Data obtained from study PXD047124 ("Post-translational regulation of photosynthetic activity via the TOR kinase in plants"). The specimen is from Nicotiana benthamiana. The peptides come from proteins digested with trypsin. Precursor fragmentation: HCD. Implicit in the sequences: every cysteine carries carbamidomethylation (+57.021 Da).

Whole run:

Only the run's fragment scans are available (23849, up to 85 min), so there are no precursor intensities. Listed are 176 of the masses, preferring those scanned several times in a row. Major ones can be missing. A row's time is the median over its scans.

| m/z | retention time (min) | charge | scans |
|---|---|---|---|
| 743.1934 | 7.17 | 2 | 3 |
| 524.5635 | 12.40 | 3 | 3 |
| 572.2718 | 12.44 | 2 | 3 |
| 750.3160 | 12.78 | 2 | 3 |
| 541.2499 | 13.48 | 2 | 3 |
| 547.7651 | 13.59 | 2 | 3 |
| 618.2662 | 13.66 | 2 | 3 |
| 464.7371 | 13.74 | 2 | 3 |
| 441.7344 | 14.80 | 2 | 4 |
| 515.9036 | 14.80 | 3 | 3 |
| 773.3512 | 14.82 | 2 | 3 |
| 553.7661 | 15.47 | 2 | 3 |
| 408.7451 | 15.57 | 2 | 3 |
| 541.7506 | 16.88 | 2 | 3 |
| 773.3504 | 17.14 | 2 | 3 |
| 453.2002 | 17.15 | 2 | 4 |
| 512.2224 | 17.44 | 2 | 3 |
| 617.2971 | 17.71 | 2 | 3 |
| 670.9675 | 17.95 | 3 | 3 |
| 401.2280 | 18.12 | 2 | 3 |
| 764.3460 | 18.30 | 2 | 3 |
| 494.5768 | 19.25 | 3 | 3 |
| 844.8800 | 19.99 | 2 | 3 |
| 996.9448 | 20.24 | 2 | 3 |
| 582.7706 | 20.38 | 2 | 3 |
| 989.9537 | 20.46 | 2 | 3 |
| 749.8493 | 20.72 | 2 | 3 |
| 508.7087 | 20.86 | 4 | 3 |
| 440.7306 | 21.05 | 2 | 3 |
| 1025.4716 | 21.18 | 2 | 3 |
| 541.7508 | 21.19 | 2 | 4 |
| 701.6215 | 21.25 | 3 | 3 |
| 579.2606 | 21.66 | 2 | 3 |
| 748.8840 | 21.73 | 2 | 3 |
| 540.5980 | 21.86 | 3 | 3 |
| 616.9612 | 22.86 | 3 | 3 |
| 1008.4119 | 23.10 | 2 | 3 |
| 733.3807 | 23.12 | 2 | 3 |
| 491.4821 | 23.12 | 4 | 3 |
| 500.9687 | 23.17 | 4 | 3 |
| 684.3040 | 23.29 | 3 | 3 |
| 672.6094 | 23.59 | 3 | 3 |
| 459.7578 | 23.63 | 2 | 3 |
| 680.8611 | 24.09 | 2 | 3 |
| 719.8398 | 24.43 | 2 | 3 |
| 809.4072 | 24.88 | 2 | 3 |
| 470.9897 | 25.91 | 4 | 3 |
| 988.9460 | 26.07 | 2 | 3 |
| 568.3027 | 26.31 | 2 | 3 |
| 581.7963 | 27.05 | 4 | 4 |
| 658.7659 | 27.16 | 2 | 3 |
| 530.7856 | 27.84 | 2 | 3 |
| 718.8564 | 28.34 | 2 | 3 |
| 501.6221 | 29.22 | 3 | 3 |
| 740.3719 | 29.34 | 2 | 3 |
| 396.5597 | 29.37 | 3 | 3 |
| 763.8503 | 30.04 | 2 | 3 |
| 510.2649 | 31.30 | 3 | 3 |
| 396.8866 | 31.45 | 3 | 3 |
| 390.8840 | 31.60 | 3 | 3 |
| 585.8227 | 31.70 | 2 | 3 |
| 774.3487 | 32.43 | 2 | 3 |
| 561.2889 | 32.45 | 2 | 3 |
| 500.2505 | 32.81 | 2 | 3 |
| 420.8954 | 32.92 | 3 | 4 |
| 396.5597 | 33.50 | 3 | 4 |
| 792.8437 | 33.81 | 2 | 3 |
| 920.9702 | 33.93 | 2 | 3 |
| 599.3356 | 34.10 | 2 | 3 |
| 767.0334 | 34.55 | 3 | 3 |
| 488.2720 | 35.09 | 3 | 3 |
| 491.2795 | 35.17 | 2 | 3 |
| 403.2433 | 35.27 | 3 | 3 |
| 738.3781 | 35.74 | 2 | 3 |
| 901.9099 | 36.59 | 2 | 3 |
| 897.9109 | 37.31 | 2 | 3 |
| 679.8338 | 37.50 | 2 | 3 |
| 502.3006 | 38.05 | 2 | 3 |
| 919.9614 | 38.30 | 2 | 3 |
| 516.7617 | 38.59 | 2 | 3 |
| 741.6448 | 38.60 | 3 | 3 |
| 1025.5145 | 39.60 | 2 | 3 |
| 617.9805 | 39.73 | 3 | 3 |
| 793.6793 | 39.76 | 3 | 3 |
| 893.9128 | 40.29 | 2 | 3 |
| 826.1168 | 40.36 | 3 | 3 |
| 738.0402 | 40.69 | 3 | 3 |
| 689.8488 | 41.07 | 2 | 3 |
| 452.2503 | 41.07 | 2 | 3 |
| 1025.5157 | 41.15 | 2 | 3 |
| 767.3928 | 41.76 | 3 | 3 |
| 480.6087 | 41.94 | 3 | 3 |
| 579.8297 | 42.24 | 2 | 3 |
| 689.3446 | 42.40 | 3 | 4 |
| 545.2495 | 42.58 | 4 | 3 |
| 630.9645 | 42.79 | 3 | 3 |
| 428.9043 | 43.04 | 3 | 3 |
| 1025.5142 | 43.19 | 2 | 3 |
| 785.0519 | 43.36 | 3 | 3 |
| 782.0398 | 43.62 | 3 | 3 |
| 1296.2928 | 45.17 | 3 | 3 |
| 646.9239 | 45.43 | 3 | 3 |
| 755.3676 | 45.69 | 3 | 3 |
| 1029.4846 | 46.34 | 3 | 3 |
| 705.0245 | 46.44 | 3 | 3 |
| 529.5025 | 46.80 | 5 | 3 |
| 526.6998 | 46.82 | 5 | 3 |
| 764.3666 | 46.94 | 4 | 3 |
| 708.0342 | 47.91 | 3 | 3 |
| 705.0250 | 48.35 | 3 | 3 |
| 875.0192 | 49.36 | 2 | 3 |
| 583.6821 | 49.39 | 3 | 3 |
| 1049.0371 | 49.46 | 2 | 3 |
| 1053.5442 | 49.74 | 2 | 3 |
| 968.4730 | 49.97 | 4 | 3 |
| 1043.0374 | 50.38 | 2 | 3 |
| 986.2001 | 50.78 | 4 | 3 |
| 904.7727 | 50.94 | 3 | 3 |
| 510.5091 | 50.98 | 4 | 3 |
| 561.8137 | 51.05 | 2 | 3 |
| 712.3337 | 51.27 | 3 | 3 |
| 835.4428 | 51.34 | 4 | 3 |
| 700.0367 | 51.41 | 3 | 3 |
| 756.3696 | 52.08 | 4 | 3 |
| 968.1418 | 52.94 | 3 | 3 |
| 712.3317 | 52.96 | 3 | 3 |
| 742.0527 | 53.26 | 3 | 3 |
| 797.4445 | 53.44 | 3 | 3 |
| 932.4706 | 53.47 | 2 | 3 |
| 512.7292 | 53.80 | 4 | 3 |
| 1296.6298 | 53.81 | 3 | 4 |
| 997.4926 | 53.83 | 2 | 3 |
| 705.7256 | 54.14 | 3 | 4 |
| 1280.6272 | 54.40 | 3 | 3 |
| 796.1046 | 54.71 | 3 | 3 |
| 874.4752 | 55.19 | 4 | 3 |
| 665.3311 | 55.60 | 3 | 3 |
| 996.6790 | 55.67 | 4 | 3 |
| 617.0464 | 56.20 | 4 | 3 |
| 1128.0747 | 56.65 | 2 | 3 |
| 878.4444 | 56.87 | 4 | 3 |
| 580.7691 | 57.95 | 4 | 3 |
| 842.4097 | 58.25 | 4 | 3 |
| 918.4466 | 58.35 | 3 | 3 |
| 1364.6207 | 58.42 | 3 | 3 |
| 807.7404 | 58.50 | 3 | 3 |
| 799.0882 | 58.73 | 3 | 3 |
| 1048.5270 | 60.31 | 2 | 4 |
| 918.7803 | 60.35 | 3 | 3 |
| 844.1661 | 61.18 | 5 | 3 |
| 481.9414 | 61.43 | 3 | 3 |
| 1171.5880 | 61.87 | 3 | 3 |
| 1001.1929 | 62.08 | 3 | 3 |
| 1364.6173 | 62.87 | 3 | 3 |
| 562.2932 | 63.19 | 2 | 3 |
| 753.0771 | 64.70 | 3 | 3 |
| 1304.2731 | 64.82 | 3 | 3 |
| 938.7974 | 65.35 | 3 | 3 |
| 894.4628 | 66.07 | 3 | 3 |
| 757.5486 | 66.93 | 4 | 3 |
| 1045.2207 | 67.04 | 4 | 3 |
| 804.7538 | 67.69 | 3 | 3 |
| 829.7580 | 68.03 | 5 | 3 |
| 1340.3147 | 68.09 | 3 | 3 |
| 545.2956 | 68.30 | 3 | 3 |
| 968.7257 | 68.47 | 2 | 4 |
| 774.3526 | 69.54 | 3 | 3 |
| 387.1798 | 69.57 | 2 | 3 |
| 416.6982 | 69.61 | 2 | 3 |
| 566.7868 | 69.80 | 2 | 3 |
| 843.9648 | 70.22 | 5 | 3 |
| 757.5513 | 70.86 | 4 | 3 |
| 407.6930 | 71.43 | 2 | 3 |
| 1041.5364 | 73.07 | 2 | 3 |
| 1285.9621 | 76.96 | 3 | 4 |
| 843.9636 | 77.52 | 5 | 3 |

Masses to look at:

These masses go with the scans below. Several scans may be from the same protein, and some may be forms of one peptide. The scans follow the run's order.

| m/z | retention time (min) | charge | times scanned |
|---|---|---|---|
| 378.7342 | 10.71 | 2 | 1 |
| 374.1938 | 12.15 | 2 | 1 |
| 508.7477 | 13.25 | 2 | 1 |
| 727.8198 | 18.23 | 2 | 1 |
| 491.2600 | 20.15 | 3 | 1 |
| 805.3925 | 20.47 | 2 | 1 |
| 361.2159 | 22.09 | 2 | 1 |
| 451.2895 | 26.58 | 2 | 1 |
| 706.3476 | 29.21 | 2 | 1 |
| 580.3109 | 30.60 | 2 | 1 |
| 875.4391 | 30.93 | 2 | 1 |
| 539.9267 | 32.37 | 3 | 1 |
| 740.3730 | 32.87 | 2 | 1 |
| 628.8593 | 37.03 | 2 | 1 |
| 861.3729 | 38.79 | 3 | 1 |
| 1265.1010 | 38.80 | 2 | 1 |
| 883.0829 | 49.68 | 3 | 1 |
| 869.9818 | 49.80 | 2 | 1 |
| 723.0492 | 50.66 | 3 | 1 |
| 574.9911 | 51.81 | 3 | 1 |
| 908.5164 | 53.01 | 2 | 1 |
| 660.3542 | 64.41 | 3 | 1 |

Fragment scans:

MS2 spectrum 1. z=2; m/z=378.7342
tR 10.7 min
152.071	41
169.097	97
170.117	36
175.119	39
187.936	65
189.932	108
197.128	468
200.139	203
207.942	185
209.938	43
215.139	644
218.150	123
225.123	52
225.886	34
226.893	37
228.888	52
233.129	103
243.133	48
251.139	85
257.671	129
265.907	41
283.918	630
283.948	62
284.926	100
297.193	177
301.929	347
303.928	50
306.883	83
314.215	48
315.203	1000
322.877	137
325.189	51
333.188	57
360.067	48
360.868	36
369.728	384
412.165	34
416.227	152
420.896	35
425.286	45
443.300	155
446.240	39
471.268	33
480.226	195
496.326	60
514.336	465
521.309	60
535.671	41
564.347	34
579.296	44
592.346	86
Matched peaks: y2 +AK 218.150 | y3 +P 315.203 | y4 +K 443.300 | y5 +A 514.336 | y5^2 257.671 | y6^2 +I 314.215 | b2 +EI 243.133 | y2-H2O 200.139 | y3-H2O 297.193 | y4-H2O 425.286 | b2-H2O 225.123 | b5-H2O 521.309 | b6-H2O 592.346 | a2 215.139 | precursor-H2O^2 369.728 | int PA 169.097
Putative peptide: EIAKPAK [98%]

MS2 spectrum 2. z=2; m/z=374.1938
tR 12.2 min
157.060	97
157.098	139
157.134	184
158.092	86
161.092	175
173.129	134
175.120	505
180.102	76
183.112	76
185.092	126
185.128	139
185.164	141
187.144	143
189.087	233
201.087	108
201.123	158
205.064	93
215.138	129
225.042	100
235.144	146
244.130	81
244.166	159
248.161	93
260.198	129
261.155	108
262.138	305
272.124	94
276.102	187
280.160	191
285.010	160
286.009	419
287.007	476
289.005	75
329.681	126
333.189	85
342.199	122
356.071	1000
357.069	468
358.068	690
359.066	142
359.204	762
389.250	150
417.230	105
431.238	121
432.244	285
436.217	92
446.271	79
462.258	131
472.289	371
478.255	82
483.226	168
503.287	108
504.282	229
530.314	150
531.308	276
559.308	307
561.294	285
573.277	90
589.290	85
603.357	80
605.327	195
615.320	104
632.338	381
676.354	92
Matched peaks: y1 +R 175.120 | y3 +PS 359.204 | y4 +I 472.289 | y6 +GM[Oxidation] 676.354 | b3 +AGM[Oxidation] 276.102 | b6 +IPS 573.277 | y1-NH3 158.092 | precursor-CH4SO^2 342.199
Putative peptide: AGM[Oxidation]IPSR [50%]

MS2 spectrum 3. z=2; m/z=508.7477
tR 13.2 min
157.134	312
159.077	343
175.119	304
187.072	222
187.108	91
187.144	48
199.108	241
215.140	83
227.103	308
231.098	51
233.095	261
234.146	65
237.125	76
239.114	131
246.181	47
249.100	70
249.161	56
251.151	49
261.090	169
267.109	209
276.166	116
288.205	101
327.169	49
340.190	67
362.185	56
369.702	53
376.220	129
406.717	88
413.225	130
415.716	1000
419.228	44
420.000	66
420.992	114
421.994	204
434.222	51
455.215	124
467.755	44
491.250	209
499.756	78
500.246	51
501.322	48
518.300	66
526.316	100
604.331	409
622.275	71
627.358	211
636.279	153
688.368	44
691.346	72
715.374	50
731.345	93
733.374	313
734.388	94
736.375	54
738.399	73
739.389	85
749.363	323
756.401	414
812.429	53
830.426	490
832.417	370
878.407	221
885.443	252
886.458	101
Matched peaks: y1 +R 175.119 | y2 +T 276.166 | y3 +H 413.225 | y4 +L 526.316 | y5 +T 627.358 | y6 +E 756.401 | y7 +E 885.443 | b2 +ME 261.090 | y6-H2O^2 369.702 | y7-H2O^2 434.222 | a2 233.095
Putative peptide: MEETLHTR [98%]
Looks chimeric with: GEPEIDTQK/2 at m/z 508.75, with b2 187.072 | y3 376.220 | y4 491.250 | y5 604.331 | y6 733.374 | y7 830.426

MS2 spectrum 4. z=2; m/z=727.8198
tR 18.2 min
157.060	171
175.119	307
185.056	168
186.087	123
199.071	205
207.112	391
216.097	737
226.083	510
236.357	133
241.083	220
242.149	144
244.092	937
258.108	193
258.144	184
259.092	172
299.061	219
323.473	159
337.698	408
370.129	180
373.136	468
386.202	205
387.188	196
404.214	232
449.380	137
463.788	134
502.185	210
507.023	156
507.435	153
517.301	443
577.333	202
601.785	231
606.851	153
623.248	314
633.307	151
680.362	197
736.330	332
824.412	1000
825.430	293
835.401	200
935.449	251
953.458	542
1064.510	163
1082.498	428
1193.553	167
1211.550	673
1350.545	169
Matched peaks: y3 +QEK 404.214 | y4 +L 517.301 | y5 +Y 680.362 | y7 +GS 824.412 | y8 +E 953.458 | y9 +E 1082.498 | y10 +E 1211.550 | b2 +NE 244.092 | b3 +E 373.136 | b4 +E 502.185 | y2-H2O 258.144 | y3-H2O 386.202 | y3-NH3 387.188 | y8-H2O 935.449 | y9-H2O 1064.510 | y10-H2O 1193.553 | b2-H2O 226.083 | a2 216.097 | int EE-H2O 241.083 | int LQ 242.149 | int QE 258.108 | int EE 259.092
Putative peptide: NEEEEGSYLQEK [99%]

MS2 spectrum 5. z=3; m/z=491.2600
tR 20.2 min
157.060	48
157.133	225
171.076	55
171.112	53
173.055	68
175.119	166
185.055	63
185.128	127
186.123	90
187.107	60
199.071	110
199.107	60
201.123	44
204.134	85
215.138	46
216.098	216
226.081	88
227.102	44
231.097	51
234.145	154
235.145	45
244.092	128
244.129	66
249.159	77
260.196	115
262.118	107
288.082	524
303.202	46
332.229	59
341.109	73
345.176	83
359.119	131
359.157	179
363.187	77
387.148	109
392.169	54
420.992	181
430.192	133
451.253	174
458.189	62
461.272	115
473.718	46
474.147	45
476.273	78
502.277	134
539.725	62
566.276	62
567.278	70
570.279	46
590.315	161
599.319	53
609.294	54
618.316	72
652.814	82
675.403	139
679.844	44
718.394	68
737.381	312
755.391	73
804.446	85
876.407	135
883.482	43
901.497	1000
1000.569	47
Matched peaks: y3 +GKK 332.229 | y4 +E 461.272 | y6 +TI 675.403 | y7 +E 804.446 | y8 +P 901.497 | y8^2 451.253 | y9 +V 1000.569 | y13^2 679.844 | b2 +IA 185.128 | y8-H2O 883.482 | a2 157.133 | int AN[Deamidated]G 244.092 | int N[Deamidated]GD 288.082 | int AN[Deamidated]GD 359.119 | int N[Deamidated]GDV 387.148 | int PETIE 570.279
Putative peptide: IAN[Deamidated]GDVPETIEGKK [95%]

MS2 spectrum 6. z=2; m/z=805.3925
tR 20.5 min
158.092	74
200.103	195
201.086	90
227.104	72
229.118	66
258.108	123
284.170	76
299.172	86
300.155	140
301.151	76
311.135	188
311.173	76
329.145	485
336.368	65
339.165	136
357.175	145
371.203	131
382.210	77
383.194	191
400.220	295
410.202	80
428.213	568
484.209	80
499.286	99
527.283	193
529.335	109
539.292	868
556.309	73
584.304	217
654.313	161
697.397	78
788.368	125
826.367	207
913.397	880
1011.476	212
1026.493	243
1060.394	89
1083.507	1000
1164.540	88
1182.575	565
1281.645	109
Matched peaks: y2 +HK 284.170 | y3 +S 371.203 | y5 +PA 539.292 | y6 +D 654.313 | y8 +GD 826.367 | y9 +S 913.397 | y10 +I 1026.493 | y11 +G 1083.507 | y12 +V 1182.575 | y13 +V 1281.645 | b3 +AGA 200.103 | b4 +E 329.145 | b5 +V 428.213 | b6 +V 527.283 | b7 +G 584.304 | b4-H2O 311.135 | b5-H2O 410.202 | a4 301.151 | a5 400.220 | a6 499.286 | a7 556.309 | int AE 201.086 | int EV 229.118 | int GAE 258.108 | int AEV 300.155 | int GAEV 357.175
Putative peptide: AGAEVVGISGDDPASHK [99%]

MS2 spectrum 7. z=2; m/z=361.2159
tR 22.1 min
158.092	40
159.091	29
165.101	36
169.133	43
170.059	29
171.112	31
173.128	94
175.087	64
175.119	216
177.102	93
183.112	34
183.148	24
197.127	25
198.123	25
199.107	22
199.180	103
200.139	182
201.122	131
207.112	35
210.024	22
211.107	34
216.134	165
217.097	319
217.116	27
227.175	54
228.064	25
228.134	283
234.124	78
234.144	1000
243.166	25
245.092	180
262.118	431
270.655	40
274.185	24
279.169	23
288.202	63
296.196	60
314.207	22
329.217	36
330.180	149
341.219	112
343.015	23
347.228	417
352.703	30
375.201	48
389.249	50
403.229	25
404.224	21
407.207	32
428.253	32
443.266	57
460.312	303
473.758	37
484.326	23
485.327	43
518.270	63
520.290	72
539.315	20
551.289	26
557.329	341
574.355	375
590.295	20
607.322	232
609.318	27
Matched peaks: y3 +SLK 347.228 | y4 +I 460.312 | y6 +GG 574.355 | b3 +FGG 262.118 | b4 +I 375.201 | y2-NH3 243.166 | y3-H2O 329.217 | y6-NH3 557.329 | y6-NH3^2 279.169 | a2 177.102 | a3 234.124 | precursor-NH3^2 352.703 | int GGI 228.134 | int ISL-H2O 296.196 | int ISL 314.207
Putative peptide: FGGISLK [50%]; or FGGILSK [10%]
The peaks leave doubt about the order of one residue pair.

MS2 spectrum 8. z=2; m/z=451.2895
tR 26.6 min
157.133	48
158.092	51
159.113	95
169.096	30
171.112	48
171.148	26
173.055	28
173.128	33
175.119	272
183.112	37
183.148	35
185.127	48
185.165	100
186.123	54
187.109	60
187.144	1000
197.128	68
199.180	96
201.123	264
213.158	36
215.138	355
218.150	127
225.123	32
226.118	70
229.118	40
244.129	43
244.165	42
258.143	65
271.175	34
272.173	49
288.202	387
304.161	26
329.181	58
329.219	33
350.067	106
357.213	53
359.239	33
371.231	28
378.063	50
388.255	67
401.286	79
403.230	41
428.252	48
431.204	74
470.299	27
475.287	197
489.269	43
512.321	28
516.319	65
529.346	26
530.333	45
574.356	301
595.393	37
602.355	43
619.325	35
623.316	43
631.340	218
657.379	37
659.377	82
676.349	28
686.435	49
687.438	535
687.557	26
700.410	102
Matched peaks: y2 +AK 218.150 | y4 +GL 388.255 | y5 +S 475.287 | y6 +V 574.356 | y7 +I 687.438 | b2 +TL 215.138 | y2-NH3 201.123 | y4-NH3 371.231 | b2-H2O 197.128 | a2 187.144 | int LA-CO 157.133 | int VS-CO 159.113 | int VS-H2O 169.096 | int GL 171.112 | int LA 185.127 | int IV-CO 185.165 | int VS 187.109 | int IV 213.158 | int VSG-H2O 226.118 | int VSG 244.129 | int SGL 258.143 | int SGLA 329.181 | int IVSG 357.213
Putative peptide: TLIVSGLAK [99%]

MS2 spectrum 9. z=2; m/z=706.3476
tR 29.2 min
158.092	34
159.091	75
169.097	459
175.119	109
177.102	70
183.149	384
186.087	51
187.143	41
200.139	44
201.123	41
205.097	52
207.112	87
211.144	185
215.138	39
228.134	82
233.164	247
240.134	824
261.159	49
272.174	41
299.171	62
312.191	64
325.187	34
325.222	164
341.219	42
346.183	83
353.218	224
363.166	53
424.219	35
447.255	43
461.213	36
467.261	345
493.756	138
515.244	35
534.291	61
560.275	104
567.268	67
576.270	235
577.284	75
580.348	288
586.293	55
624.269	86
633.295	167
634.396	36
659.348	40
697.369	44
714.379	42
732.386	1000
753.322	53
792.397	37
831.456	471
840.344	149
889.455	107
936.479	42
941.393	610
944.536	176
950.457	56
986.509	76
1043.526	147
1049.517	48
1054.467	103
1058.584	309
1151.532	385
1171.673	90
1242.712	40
Matched peaks: y1 +R 175.119 | y3 +GN 346.183 | y4 +D 461.213 | y5 +Y 624.269 | y6 +E 753.322 | y7 +S 840.344 | y8 +T 941.393 | y9 +I 1054.467 | y10 +P 1151.532 | y10^2 576.270 | b2 +FI 261.159 | y1-NH3 158.092 | y10-H2O^2 567.268 | a2 233.164 | int PIT 312.191
Putative peptide: FIPITSEYDGNR [99%]

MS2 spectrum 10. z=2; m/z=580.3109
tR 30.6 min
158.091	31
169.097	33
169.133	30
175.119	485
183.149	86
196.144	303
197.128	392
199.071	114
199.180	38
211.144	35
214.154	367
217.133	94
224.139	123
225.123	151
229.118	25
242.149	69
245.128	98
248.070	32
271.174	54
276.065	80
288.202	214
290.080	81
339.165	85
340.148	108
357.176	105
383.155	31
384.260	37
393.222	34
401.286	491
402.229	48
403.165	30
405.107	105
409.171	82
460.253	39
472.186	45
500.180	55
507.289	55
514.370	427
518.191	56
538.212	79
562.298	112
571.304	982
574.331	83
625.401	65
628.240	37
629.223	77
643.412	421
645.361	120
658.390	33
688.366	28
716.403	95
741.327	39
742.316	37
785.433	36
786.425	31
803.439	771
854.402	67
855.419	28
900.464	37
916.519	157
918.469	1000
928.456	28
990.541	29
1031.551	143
Matched peaks: y1 +R 175.119 | y2 +I 288.202 | y3 +L 401.286 | y4 +I 514.370 | y5 +E 643.412 | y6 +C 803.439 | y6^2 402.229 | y7 +D 918.469 | y8 +L 1031.551 | b2 +QL 242.149 | b3 +D 357.176 | y1-NH3 158.091 | y2-NH3 271.174 | y3-NH3 384.260 | y5-H2O 625.401 | y6-H2O 785.433 | y6-H2O^2 393.222 | y7-H2O 900.464 | b2-H2O 224.139 | b2-NH3 225.123 | b3-H2O 339.165 | b3-NH3 340.148 | b4-NH3 500.180 | b5-H2O 628.240 | b5-NH3 629.223 | b6-H2O 741.327 | b7-H2O 854.402 | a2 214.154 | precursor-H2O^2 571.304 | int LD 229.118 | int DC-CO 248.070 | int DC 276.065 | int CE 290.080 | int CEI 403.165 | int DCE 405.107 | int LDCE 518.191
Putative peptide: QLDCEILIR [99%]

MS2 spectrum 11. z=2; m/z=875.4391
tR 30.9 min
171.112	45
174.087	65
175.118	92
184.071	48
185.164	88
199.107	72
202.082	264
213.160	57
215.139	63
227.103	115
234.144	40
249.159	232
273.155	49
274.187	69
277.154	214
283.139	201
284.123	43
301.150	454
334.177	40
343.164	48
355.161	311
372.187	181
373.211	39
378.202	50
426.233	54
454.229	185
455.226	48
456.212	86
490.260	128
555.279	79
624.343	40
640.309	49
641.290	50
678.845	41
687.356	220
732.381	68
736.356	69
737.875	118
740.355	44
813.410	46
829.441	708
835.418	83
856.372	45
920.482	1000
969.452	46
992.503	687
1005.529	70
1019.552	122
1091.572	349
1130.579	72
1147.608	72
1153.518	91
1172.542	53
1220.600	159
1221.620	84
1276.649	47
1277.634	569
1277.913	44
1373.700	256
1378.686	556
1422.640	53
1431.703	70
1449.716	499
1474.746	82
Matched peaks: y1 +R 175.118 | y2 +V 274.187 | y4 +SE 490.260 | y6 +LE 732.381 | y7 +P 829.441 | y8 +Y 992.503 | y9 +V 1091.572 | y10 +E 1220.600 | y11 +G 1277.634 | y12 +T 1378.686 | y13 +A 1449.716 | b2 +NS 202.082 | b3 +V 301.150 | b4 +A 372.187 | y13-H2O 1431.703 | b2-H2O 184.071 | b3-H2O 283.139 | b3-NH3 284.123 | b4-NH3 355.161 | b5-H2O 455.226 | b5-NH3 456.212 | b7-H2O 641.290 | b8-H2O 740.355 | a2 174.087 | a3 273.155 | int VA 171.112
Putative peptide: NSVATGEVYPLESEVR [99%]

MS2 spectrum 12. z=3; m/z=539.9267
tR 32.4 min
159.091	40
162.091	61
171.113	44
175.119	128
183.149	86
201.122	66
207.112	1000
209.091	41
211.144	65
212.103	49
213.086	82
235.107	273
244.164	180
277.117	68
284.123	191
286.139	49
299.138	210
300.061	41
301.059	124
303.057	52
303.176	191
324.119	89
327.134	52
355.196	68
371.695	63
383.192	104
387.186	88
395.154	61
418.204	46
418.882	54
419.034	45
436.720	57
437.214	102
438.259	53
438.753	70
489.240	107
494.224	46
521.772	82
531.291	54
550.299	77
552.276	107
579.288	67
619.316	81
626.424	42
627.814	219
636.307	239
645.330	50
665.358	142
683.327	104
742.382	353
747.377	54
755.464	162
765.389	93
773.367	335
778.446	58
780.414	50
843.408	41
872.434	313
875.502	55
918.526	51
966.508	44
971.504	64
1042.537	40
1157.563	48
Matched peaks: y1 +R 175.119 | y2 +Q 303.176 | y4 +GE 489.240 | y5 +F 636.307 | y6 +H 773.367 | y6^2 387.186 | y7 +V 872.434 | y7^2 436.720 | y8 +V 971.504 | y9 +A 1042.537 | y9^2 521.772 | y10 +D 1157.563 | y10^2 579.288 | y11^2 +P 627.814 | b2 +SF 235.107 | y12-H2O^2 683.327 | a2 207.112 | int AV 171.113 | int PD 213.086 | int FE 277.117 | int PDA 284.123 | int DAV 286.139 | int PDAV 383.192 | int PDAVVH 619.316
Putative peptide: SFEPDAVVHFGEQR [99%]

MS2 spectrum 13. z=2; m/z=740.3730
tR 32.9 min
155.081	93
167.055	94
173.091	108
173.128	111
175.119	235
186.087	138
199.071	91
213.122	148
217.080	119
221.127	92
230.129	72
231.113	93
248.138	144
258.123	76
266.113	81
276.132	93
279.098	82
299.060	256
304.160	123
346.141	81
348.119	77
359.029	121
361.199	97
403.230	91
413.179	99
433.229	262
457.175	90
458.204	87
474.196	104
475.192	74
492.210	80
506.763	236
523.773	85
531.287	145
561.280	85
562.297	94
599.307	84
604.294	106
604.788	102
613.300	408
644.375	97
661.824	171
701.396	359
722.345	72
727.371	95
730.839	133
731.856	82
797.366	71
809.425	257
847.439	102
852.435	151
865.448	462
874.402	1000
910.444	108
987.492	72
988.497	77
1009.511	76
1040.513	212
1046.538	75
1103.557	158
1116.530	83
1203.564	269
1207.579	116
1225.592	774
Matched peaks: none made
Putative peptide: unknown

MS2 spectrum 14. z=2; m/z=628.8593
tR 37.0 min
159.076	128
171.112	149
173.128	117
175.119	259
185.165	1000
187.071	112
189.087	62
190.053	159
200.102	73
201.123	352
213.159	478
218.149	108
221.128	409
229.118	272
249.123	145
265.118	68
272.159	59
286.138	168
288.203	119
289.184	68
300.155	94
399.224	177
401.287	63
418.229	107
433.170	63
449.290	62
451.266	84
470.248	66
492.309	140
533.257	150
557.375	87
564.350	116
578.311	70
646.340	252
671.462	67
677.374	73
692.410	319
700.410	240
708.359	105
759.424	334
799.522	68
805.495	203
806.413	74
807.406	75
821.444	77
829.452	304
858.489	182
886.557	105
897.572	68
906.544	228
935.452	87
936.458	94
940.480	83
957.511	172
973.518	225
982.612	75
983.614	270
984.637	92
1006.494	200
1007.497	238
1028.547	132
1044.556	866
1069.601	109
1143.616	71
Matched peaks: y2 +AK 218.149 | y3 +A 289.184 | y4 +E 418.229 | y5 +D 533.257 | y6 +L 646.340 | y7 +L 759.424 | y8 +V 858.489 | y9 +D 973.518 | y10 +A 1044.556 | y11 +V 1143.616 | b2 +LV 213.159 | b4 +AD 399.224 | y2-NH3 201.123 | y3-NH3 272.159 | a2 185.165 | int VAD 286.138
Putative peptide: LVADVLLDEAAK [99%]

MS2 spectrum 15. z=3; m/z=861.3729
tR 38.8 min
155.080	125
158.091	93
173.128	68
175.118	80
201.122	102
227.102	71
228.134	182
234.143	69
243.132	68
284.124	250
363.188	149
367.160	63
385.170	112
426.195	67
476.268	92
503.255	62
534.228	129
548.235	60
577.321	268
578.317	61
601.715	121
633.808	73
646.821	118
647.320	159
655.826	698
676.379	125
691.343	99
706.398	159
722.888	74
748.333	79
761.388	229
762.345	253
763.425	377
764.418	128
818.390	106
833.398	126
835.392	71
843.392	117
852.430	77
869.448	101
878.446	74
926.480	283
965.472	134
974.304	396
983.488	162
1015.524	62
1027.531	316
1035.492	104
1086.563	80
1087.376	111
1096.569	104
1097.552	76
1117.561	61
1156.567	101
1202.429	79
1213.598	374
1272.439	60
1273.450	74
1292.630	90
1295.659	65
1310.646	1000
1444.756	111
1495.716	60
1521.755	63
Matched peaks: y3 +SEK 363.188 | y4 +L 476.268 | y5 +T 577.321 | y6 +V 676.379 | y7 +S 763.425 | y8 +Y 926.480 | y9 +T 1027.531 | y10 +E 1156.567 | y11 +G 1213.598 | y12 +P 1310.646 | y12^2 655.826 | y13^2 +A 691.343 | y14 +N 1495.716 | y18^2 983.488 | b2 +IS 201.122 | b8 974.304 | b9 +L 1087.376 | b11 +NA 1272.439 | y12-H2O 1292.630 | y12-H2O^2 646.821 | y12-NH3^2 647.320 | y16-H2O^2 852.430 | a2 173.128 | int PG 155.080 | int LN 228.134 | int PGE 284.124 | int PGET 385.170 | int PGETY 548.235 | b11 isotope 1273.450
Putative peptide: ISM[Oxidation]SEEDLLNAPGETYSVTLSEK plus an iron(III) ion in place of three protons (+52.911 Da), site not determined [90%]

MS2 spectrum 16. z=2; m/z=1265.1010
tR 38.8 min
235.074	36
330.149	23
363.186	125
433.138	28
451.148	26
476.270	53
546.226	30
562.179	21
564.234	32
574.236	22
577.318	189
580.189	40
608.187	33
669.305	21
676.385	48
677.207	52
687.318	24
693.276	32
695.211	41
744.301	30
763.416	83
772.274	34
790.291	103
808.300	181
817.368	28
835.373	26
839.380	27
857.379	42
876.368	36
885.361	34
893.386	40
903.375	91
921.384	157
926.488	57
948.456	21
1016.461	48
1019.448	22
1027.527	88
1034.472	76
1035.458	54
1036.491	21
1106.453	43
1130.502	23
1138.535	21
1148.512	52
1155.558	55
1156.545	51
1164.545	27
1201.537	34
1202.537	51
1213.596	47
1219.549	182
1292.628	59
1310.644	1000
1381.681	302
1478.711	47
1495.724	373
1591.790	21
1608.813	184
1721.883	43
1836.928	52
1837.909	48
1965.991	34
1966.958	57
Against scan 15, the neutral mass is about 52.91 Da lighter. Shared peaks include scan 15's y5, y6, y7, y8, y9, y11, y12 and y14. Moved by the same mass: scan 15's b8 to 921.384, b9 to 1034.472, b11 to 1219.549.
Matched peaks: y3 +SEK 363.186 | y4 +L 476.270 | y5 +T 577.318 | y6 +V 676.385 | y7 +S 763.416 | y8 +Y 926.488 | y9 +T 1027.527 | y11 +GE 1213.596 | y12 +P 1310.644 | y13 +A 1381.681 | y14 +N 1495.724 | y15 +L 1608.813 | y16 +L 1721.883 | y17 +D 1836.928 | b5 564.234 | b6 +E 693.276 | b7 +D 808.300 | b8 +L 921.384 | b9 +L 1034.472 | b10 +N 1148.512 | b11 +A 1219.549 | y12-H2O 1292.628 | y15-NH3 1591.790 | b3-H2O 330.149 | b5-H2O 546.226 | b7-CH4SO 744.301 | b7-H2O 790.291 | b8-H2O 903.375 | b9-H2O 1016.461 | b10-H2O 1130.502 | b11-CH4SO 1155.558 | b11-H2O 1201.537 | a8 893.386 | int SM[Oxidation] 235.074 | int SM[Oxidation]SE 451.148
Putative peptide: ISM[Oxidation]SEEDLLNAPGETYSVTLSEK [99%]

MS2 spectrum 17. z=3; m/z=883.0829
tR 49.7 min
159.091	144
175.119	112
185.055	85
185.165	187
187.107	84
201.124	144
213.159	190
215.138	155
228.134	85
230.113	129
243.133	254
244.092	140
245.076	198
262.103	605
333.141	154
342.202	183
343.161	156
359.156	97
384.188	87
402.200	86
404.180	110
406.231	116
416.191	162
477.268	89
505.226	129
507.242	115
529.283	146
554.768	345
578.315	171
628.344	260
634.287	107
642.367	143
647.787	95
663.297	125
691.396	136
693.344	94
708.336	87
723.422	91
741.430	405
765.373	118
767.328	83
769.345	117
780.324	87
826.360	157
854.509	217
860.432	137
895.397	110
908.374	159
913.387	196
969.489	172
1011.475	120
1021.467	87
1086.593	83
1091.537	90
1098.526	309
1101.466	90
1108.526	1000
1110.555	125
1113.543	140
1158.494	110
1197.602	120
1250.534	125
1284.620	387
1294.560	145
Matched peaks: y4 406.231 | y5 +A 477.268 | y6 +T 578.315 | y7 +I 691.396 | y9 +DY 969.489 | y10 +E 1098.526 | y11 +V 1197.602 | y12 +S 1284.620 | b6 780.324 | b7 +Q 908.374 | b8 +I 1021.467 | b10 +ND 1250.534 | imm(W) 159.091
Putative peptide: WTYDDVQINDISVEDYITATASK [99%]

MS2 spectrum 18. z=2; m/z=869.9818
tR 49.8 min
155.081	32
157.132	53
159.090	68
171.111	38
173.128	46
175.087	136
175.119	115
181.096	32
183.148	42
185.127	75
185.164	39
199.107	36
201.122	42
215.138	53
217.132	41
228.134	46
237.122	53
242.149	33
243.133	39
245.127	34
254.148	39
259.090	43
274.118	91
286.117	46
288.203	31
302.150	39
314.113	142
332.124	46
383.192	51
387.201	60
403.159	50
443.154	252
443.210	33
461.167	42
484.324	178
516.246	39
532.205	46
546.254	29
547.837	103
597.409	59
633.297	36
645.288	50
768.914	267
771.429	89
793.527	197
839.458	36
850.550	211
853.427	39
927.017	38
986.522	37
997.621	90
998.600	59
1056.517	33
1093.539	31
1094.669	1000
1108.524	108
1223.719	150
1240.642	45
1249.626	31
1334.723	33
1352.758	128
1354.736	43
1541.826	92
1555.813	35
Matched peaks: y1 +R 175.119 | y2 +I 288.203 | y4 +PV 484.324 | y5 +L 597.409 | y7 +PV 793.527 | y8 +G 850.550 | y9 +F 997.621 | y10 +P 1094.669 | y10^2 547.837 | y11 +E 1223.719 | y12 +E 1352.758 | b2 +IA 185.127 | b3 +W[Oxidation] 387.201 | b4 +E 516.246 | b5 +E 645.288 | y13-H2O^2 768.914 | a2 157.132 | int GP 155.081 | int PF-CO 217.132 | int PF 245.127 | int GPV 254.148 | int EE 259.090 | int AW[Oxidation] 274.118 | int PFG 302.150 | int W[Oxidation]E-H2O 314.113 | int W[Oxidation]E 332.124 | int AW[Oxidation]E 403.159 | int W[Oxidation]EE-H2O 443.154 | int W[Oxidation]EE 461.167 | int AW[Oxidation]EE 532.205 | imm(W) 159.090
Putative peptide: IAW[Oxidation]EEPFGPVLPVIR [70%]

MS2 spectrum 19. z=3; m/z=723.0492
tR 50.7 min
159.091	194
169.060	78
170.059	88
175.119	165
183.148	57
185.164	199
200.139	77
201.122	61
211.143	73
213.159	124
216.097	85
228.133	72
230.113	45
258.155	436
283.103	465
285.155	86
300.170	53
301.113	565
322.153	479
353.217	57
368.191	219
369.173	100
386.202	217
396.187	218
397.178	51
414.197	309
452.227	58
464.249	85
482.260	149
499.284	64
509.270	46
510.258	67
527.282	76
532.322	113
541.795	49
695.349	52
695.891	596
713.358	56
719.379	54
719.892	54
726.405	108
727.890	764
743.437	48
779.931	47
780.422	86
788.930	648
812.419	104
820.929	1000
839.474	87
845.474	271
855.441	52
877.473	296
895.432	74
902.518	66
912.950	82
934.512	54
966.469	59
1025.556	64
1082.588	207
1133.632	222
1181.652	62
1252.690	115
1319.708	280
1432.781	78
Matched peaks: y1 +R 175.119 | y2 +M[Oxidation] 322.153 | y7^2 452.227 | y12^2 727.890 | y13^2 +W 820.929 | y14^2 +I 877.473 | b3 +EGN 301.113 | b4 +L 414.197 | b5 +I 527.282 | b6 +W 713.358 | y2-CH4SO 258.155 | y6-H2O^2 386.202 | y12-CH4SO^2 695.891 | y12-NH3^2 719.379 | y13-CH4SO^2 788.930 | y13-NH3^2 812.419 | y14-CH4SO^2 845.474 | b2-H2O 169.060 | b3-H2O 283.103 | b4-H2O 396.187 | b5-H2O 509.270 | b5-NH3 510.258 | b6-H2O 695.349 | a5 499.284 | int PL-CO 183.148 | int NL-CO 200.139 | int PL 211.143 | int NL 228.133 | int GNL 285.155 | int IW 300.170 | imm(W) 159.091
Putative peptide: EGNLIWPLLLDNVRPDM[Oxidation]R [90%]
Looks chimeric with: AGSMDNGDGIAVGWLGHPIFR/3 at m/z 724.02, with b3 216.097 | y4 532.322 | y6 726.405 | y9 1082.588 | y10 1181.652 | y11 1252.690

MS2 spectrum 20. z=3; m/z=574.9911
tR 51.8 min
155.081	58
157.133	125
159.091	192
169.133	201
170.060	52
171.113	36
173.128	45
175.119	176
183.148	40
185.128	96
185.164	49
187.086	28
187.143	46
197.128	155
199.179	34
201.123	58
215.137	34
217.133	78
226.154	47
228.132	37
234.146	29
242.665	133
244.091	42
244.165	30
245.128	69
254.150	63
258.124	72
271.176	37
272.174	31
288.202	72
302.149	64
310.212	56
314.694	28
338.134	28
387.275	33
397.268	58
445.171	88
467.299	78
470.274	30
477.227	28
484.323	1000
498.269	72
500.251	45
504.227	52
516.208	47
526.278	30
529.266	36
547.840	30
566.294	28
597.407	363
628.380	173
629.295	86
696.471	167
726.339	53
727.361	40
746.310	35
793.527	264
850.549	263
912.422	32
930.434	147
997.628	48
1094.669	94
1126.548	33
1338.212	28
Matched peaks: y1 +R 175.119 | y2 +I 288.202 | y3 +V 387.275 | y4 +P 484.323 | y4^2 242.665 | y5 +L 597.407 | y6 +V 696.471 | y7 +P 793.527 | y7^2 397.268 | y8 +G 850.549 | y10 +PF 1094.669 | y10^2 547.840 | b2 +IA 185.128 | b4 +WE 500.251 | b5 +E 629.295 | b6 +P 726.339 | b8 +FG 930.434 | b10 +PV 1126.548 | y2-NH3 271.176 | y4-NH3 467.299 | b8-H2O 912.422 | a2 157.133 | int GP 155.081 | int PV-CO 169.133 | int PV 197.128 | int PF-CO 217.133 | int PF 245.128 | int GPV 254.150 | int AW 258.124 | int PFG 302.149 | int PVL 310.212 | int WEE 445.171 | int PFGPV 498.269 | int AWEE 516.208 | imm(W) 159.091
Putative peptide: IAWEEPFGPVLPVIR [99%]

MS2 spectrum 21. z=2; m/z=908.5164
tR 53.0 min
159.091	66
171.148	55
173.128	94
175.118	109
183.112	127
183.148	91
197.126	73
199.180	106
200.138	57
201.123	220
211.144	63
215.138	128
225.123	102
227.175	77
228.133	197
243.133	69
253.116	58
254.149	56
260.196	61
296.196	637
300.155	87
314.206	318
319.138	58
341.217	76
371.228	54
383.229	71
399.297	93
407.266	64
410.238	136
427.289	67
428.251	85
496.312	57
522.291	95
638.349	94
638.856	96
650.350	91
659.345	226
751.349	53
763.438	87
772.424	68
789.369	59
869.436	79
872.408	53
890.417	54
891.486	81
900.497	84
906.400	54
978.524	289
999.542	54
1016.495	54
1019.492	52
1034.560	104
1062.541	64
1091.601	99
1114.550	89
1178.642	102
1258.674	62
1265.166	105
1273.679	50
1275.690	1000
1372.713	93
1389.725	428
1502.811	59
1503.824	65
Matched peaks: y2 +LK 260.196 | y3 +F 407.266 | y4 +D 522.291 | y5 +Q 650.350 | y6 +L 763.438 | y7 +Q 891.486 | y8 +S 978.524 | y9 +L 1091.601 | y10 +S 1178.642 | y11 +P 1275.690 | y11^2 638.349 | y12 +N 1389.725 | y13 +I 1502.811 | b2 +LS 201.123 | b3 +L 314.206 | b4 +I 427.289 | y11-NH3 1258.674 | y12-NH3 1372.713 | b2-H2O 183.112 | b3-H2O 296.196 | a2 173.128 | a4 399.297 | int LI-CO 199.180 | int IN-CO 200.138 | int LI 227.175 | int IN 228.133 | int LIN 341.217 | int SLIN 428.251 | y11^2 isotope 638.856 | y13 isotope 1503.824
Putative peptide: LSLINPSLSQLQDFLK [99%]

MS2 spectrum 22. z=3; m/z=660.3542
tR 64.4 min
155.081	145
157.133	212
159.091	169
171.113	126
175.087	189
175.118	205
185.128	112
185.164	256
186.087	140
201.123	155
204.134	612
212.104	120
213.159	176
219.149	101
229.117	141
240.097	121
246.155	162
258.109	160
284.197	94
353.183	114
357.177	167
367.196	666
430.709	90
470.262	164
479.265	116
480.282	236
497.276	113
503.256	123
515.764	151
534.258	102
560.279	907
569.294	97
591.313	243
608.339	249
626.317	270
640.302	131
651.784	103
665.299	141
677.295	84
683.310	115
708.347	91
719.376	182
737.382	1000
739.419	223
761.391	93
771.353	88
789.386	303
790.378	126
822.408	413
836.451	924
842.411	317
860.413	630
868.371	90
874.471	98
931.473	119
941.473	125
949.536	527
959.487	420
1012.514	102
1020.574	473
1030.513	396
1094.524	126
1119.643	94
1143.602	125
Matched peaks: y2 +GK 204.134 | y3 +Y 367.196 | y4 +L 480.282 | y5 +Q 608.339 | y6 +E 737.382 | y7 +V 836.451 | y8 +L 949.536 | y9 +A 1020.574 | y10 +V 1119.643 | b2 +GP 155.081 | b3 +G 212.104 | b6 +TAI 497.276 | b7 +E 626.317 | b8 +Y 789.386 | b9 +A 860.413 | b10 +V 959.487 | b11 +A 1030.513 | b12 +L 1143.602 | y5-NH3 591.313 | y6-H2O 719.376 | b6-H2O 479.265 | b9-H2O 842.411 | b10-H2O 941.473 | b11-H2O 1012.514 | int AI-CO 157.133 | int AV 171.113 | int AI 185.128 | int LV-CO 185.164 | int VE-CO 201.123 | int LV 213.159 | int VE 229.117 | int EQ-H2O 240.097 | int EQ 258.109 | int VAL 284.197 | int VEQ 357.177 | int LVEQ 470.262 | int EQLY 534.258 | int PGTAIE 569.294
Putative peptide: GPGTAIEYAVALVEQLYGK [99%]

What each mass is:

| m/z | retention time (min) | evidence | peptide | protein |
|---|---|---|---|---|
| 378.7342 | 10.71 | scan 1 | EIAKPAK | NADP-dependent glyceraldehyde-3-phosphate dehydrogenase (A0A1U7Y831) |
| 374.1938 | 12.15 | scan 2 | AGM[Oxidation]IPSR (only a guess) | 3-isopropylmalate dehydratase (A0A1U7VLH4), if the peptide is right |
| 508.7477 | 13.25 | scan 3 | MEETLHTR | ATP-dependent Clp protease ATP-binding subunit clpA homolog CD4B, chloroplastic-like (A0A1U7W5K1) |
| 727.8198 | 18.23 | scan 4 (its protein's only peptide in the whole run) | NEEEEGSYLQEK | Uncharacterized protein LOC104246161 (A0A1U7YLV2) (rests on one peptide) |
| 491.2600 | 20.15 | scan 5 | IAN[Deamidated]GDVPETIEGKK | ATP-dependent Clp protease ATP-binding subunit clpA homolog CD4B, chloroplastic-like (A0A1U7W5K1) |
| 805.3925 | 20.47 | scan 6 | AGAEVVGISGDDPASHK | Peroxiredoxin Q, chloroplastic (A0A1S4B900) |
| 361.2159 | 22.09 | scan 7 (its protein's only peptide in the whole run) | FGGISLK (uncertain) | Uncharacterized protein (A0A1S4BSP2), if the peptide is right (rests on one peptide) |
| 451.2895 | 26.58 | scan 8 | TLIVSGLAK | peptidylprolyl isomerase (A0A1U7XKK2) |
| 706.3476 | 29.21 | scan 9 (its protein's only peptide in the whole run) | FIPITSEYDGNR | Uncharacterized protein LOC104228740 (A0A1U7WLX5) (rests on one peptide) |
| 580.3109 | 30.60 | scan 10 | QLDCEILIR | Biotin carboxyl carrier protein of acetyl-CoA carboxylase (A0A1U7UYW6) |
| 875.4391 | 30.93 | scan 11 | NSVATGEVYPLESEVR | 3-isopropylmalate dehydratase (A0A1U7VLH4) |
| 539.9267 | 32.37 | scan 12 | SFEPDAVVHFGEQR | UDP-sulfoquinovose synthase, chloroplastic (A0A1U7YLA1) |
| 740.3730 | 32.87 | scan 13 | unknown | - |
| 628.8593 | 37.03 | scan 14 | LVADVLLDEAAK | Protein DJ-1 homolog B-like (A0A1U7VC80) |
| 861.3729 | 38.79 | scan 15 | ISM[Oxidation]SEEDLLNAPGETYSVTLSEK with an iron(III) ion in place of three protons (+52.911 Da) (unlocalised) | a variant or close relative of Plastocyanin B'/B'' (P35477) |
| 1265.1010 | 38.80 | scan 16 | ISM[Oxidation]SEEDLLNAPGETYSVTLSEK | a variant or close relative of Plastocyanin B'/B'' (P35477) |
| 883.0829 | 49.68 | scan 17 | WTYDDVQINDISVEDYITATASK | 40S ribosomal protein S5 (A0A1S4AYA1) |
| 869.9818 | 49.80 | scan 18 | IAW[Oxidation]EEPFGPVLPVIR (uncertain) | NADP-dependent glyceraldehyde-3-phosphate dehydrogenase (A0A1U7Y831), if the peptide is right |
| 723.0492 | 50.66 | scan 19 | EGNLIWPLLLDNVRPDM[Oxidation]R | NADP-dependent glyceraldehyde-3-phosphate dehydrogenase (A0A1U7Y831) |
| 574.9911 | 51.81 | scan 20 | IAWEEPFGPVLPVIR | NADP-dependent glyceraldehyde-3-phosphate dehydrogenase (A0A1U7Y831) |
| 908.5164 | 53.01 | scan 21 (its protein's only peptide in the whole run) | LSLINPSLSQLQDFLK | phosphoserine phosphatase (A0A1U7WL00) (rests on one peptide) |
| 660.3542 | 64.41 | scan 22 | GPGTAIEYAVALVEQLYGK | Protein DJ-1 homolog B-like (A0A1U7VC80) |

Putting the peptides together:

- Scans 1, 19 and 20: 3 peptides of NADP-dependent glyceraldehyde-3-phosphate dehydrogenase (LOC104246220, A0A1U7Y831, Nicotiana sylvestris). These scans cover residues 102-108 and 369-401 of its 496 residues. Scan 18 may belong here too.
- Scans 3 and 5: 2 peptides of ATP-dependent Clp protease ATP-binding subunit clpA homolog CD4B, chloroplastic-like (LOC104220376, A0A1U7W5K1, Nicotiana sylvestris). These scans cover residues 317-330 and 600-607 of its 923 residues.
- Scans 14 and 22: 2 peptides of Protein DJ-1 homolog B-like (LOC104217167, A0A1U7VC80, Nicotiana sylvestris). These scans cover residues 205-223 and 307-318 of its 439 residues.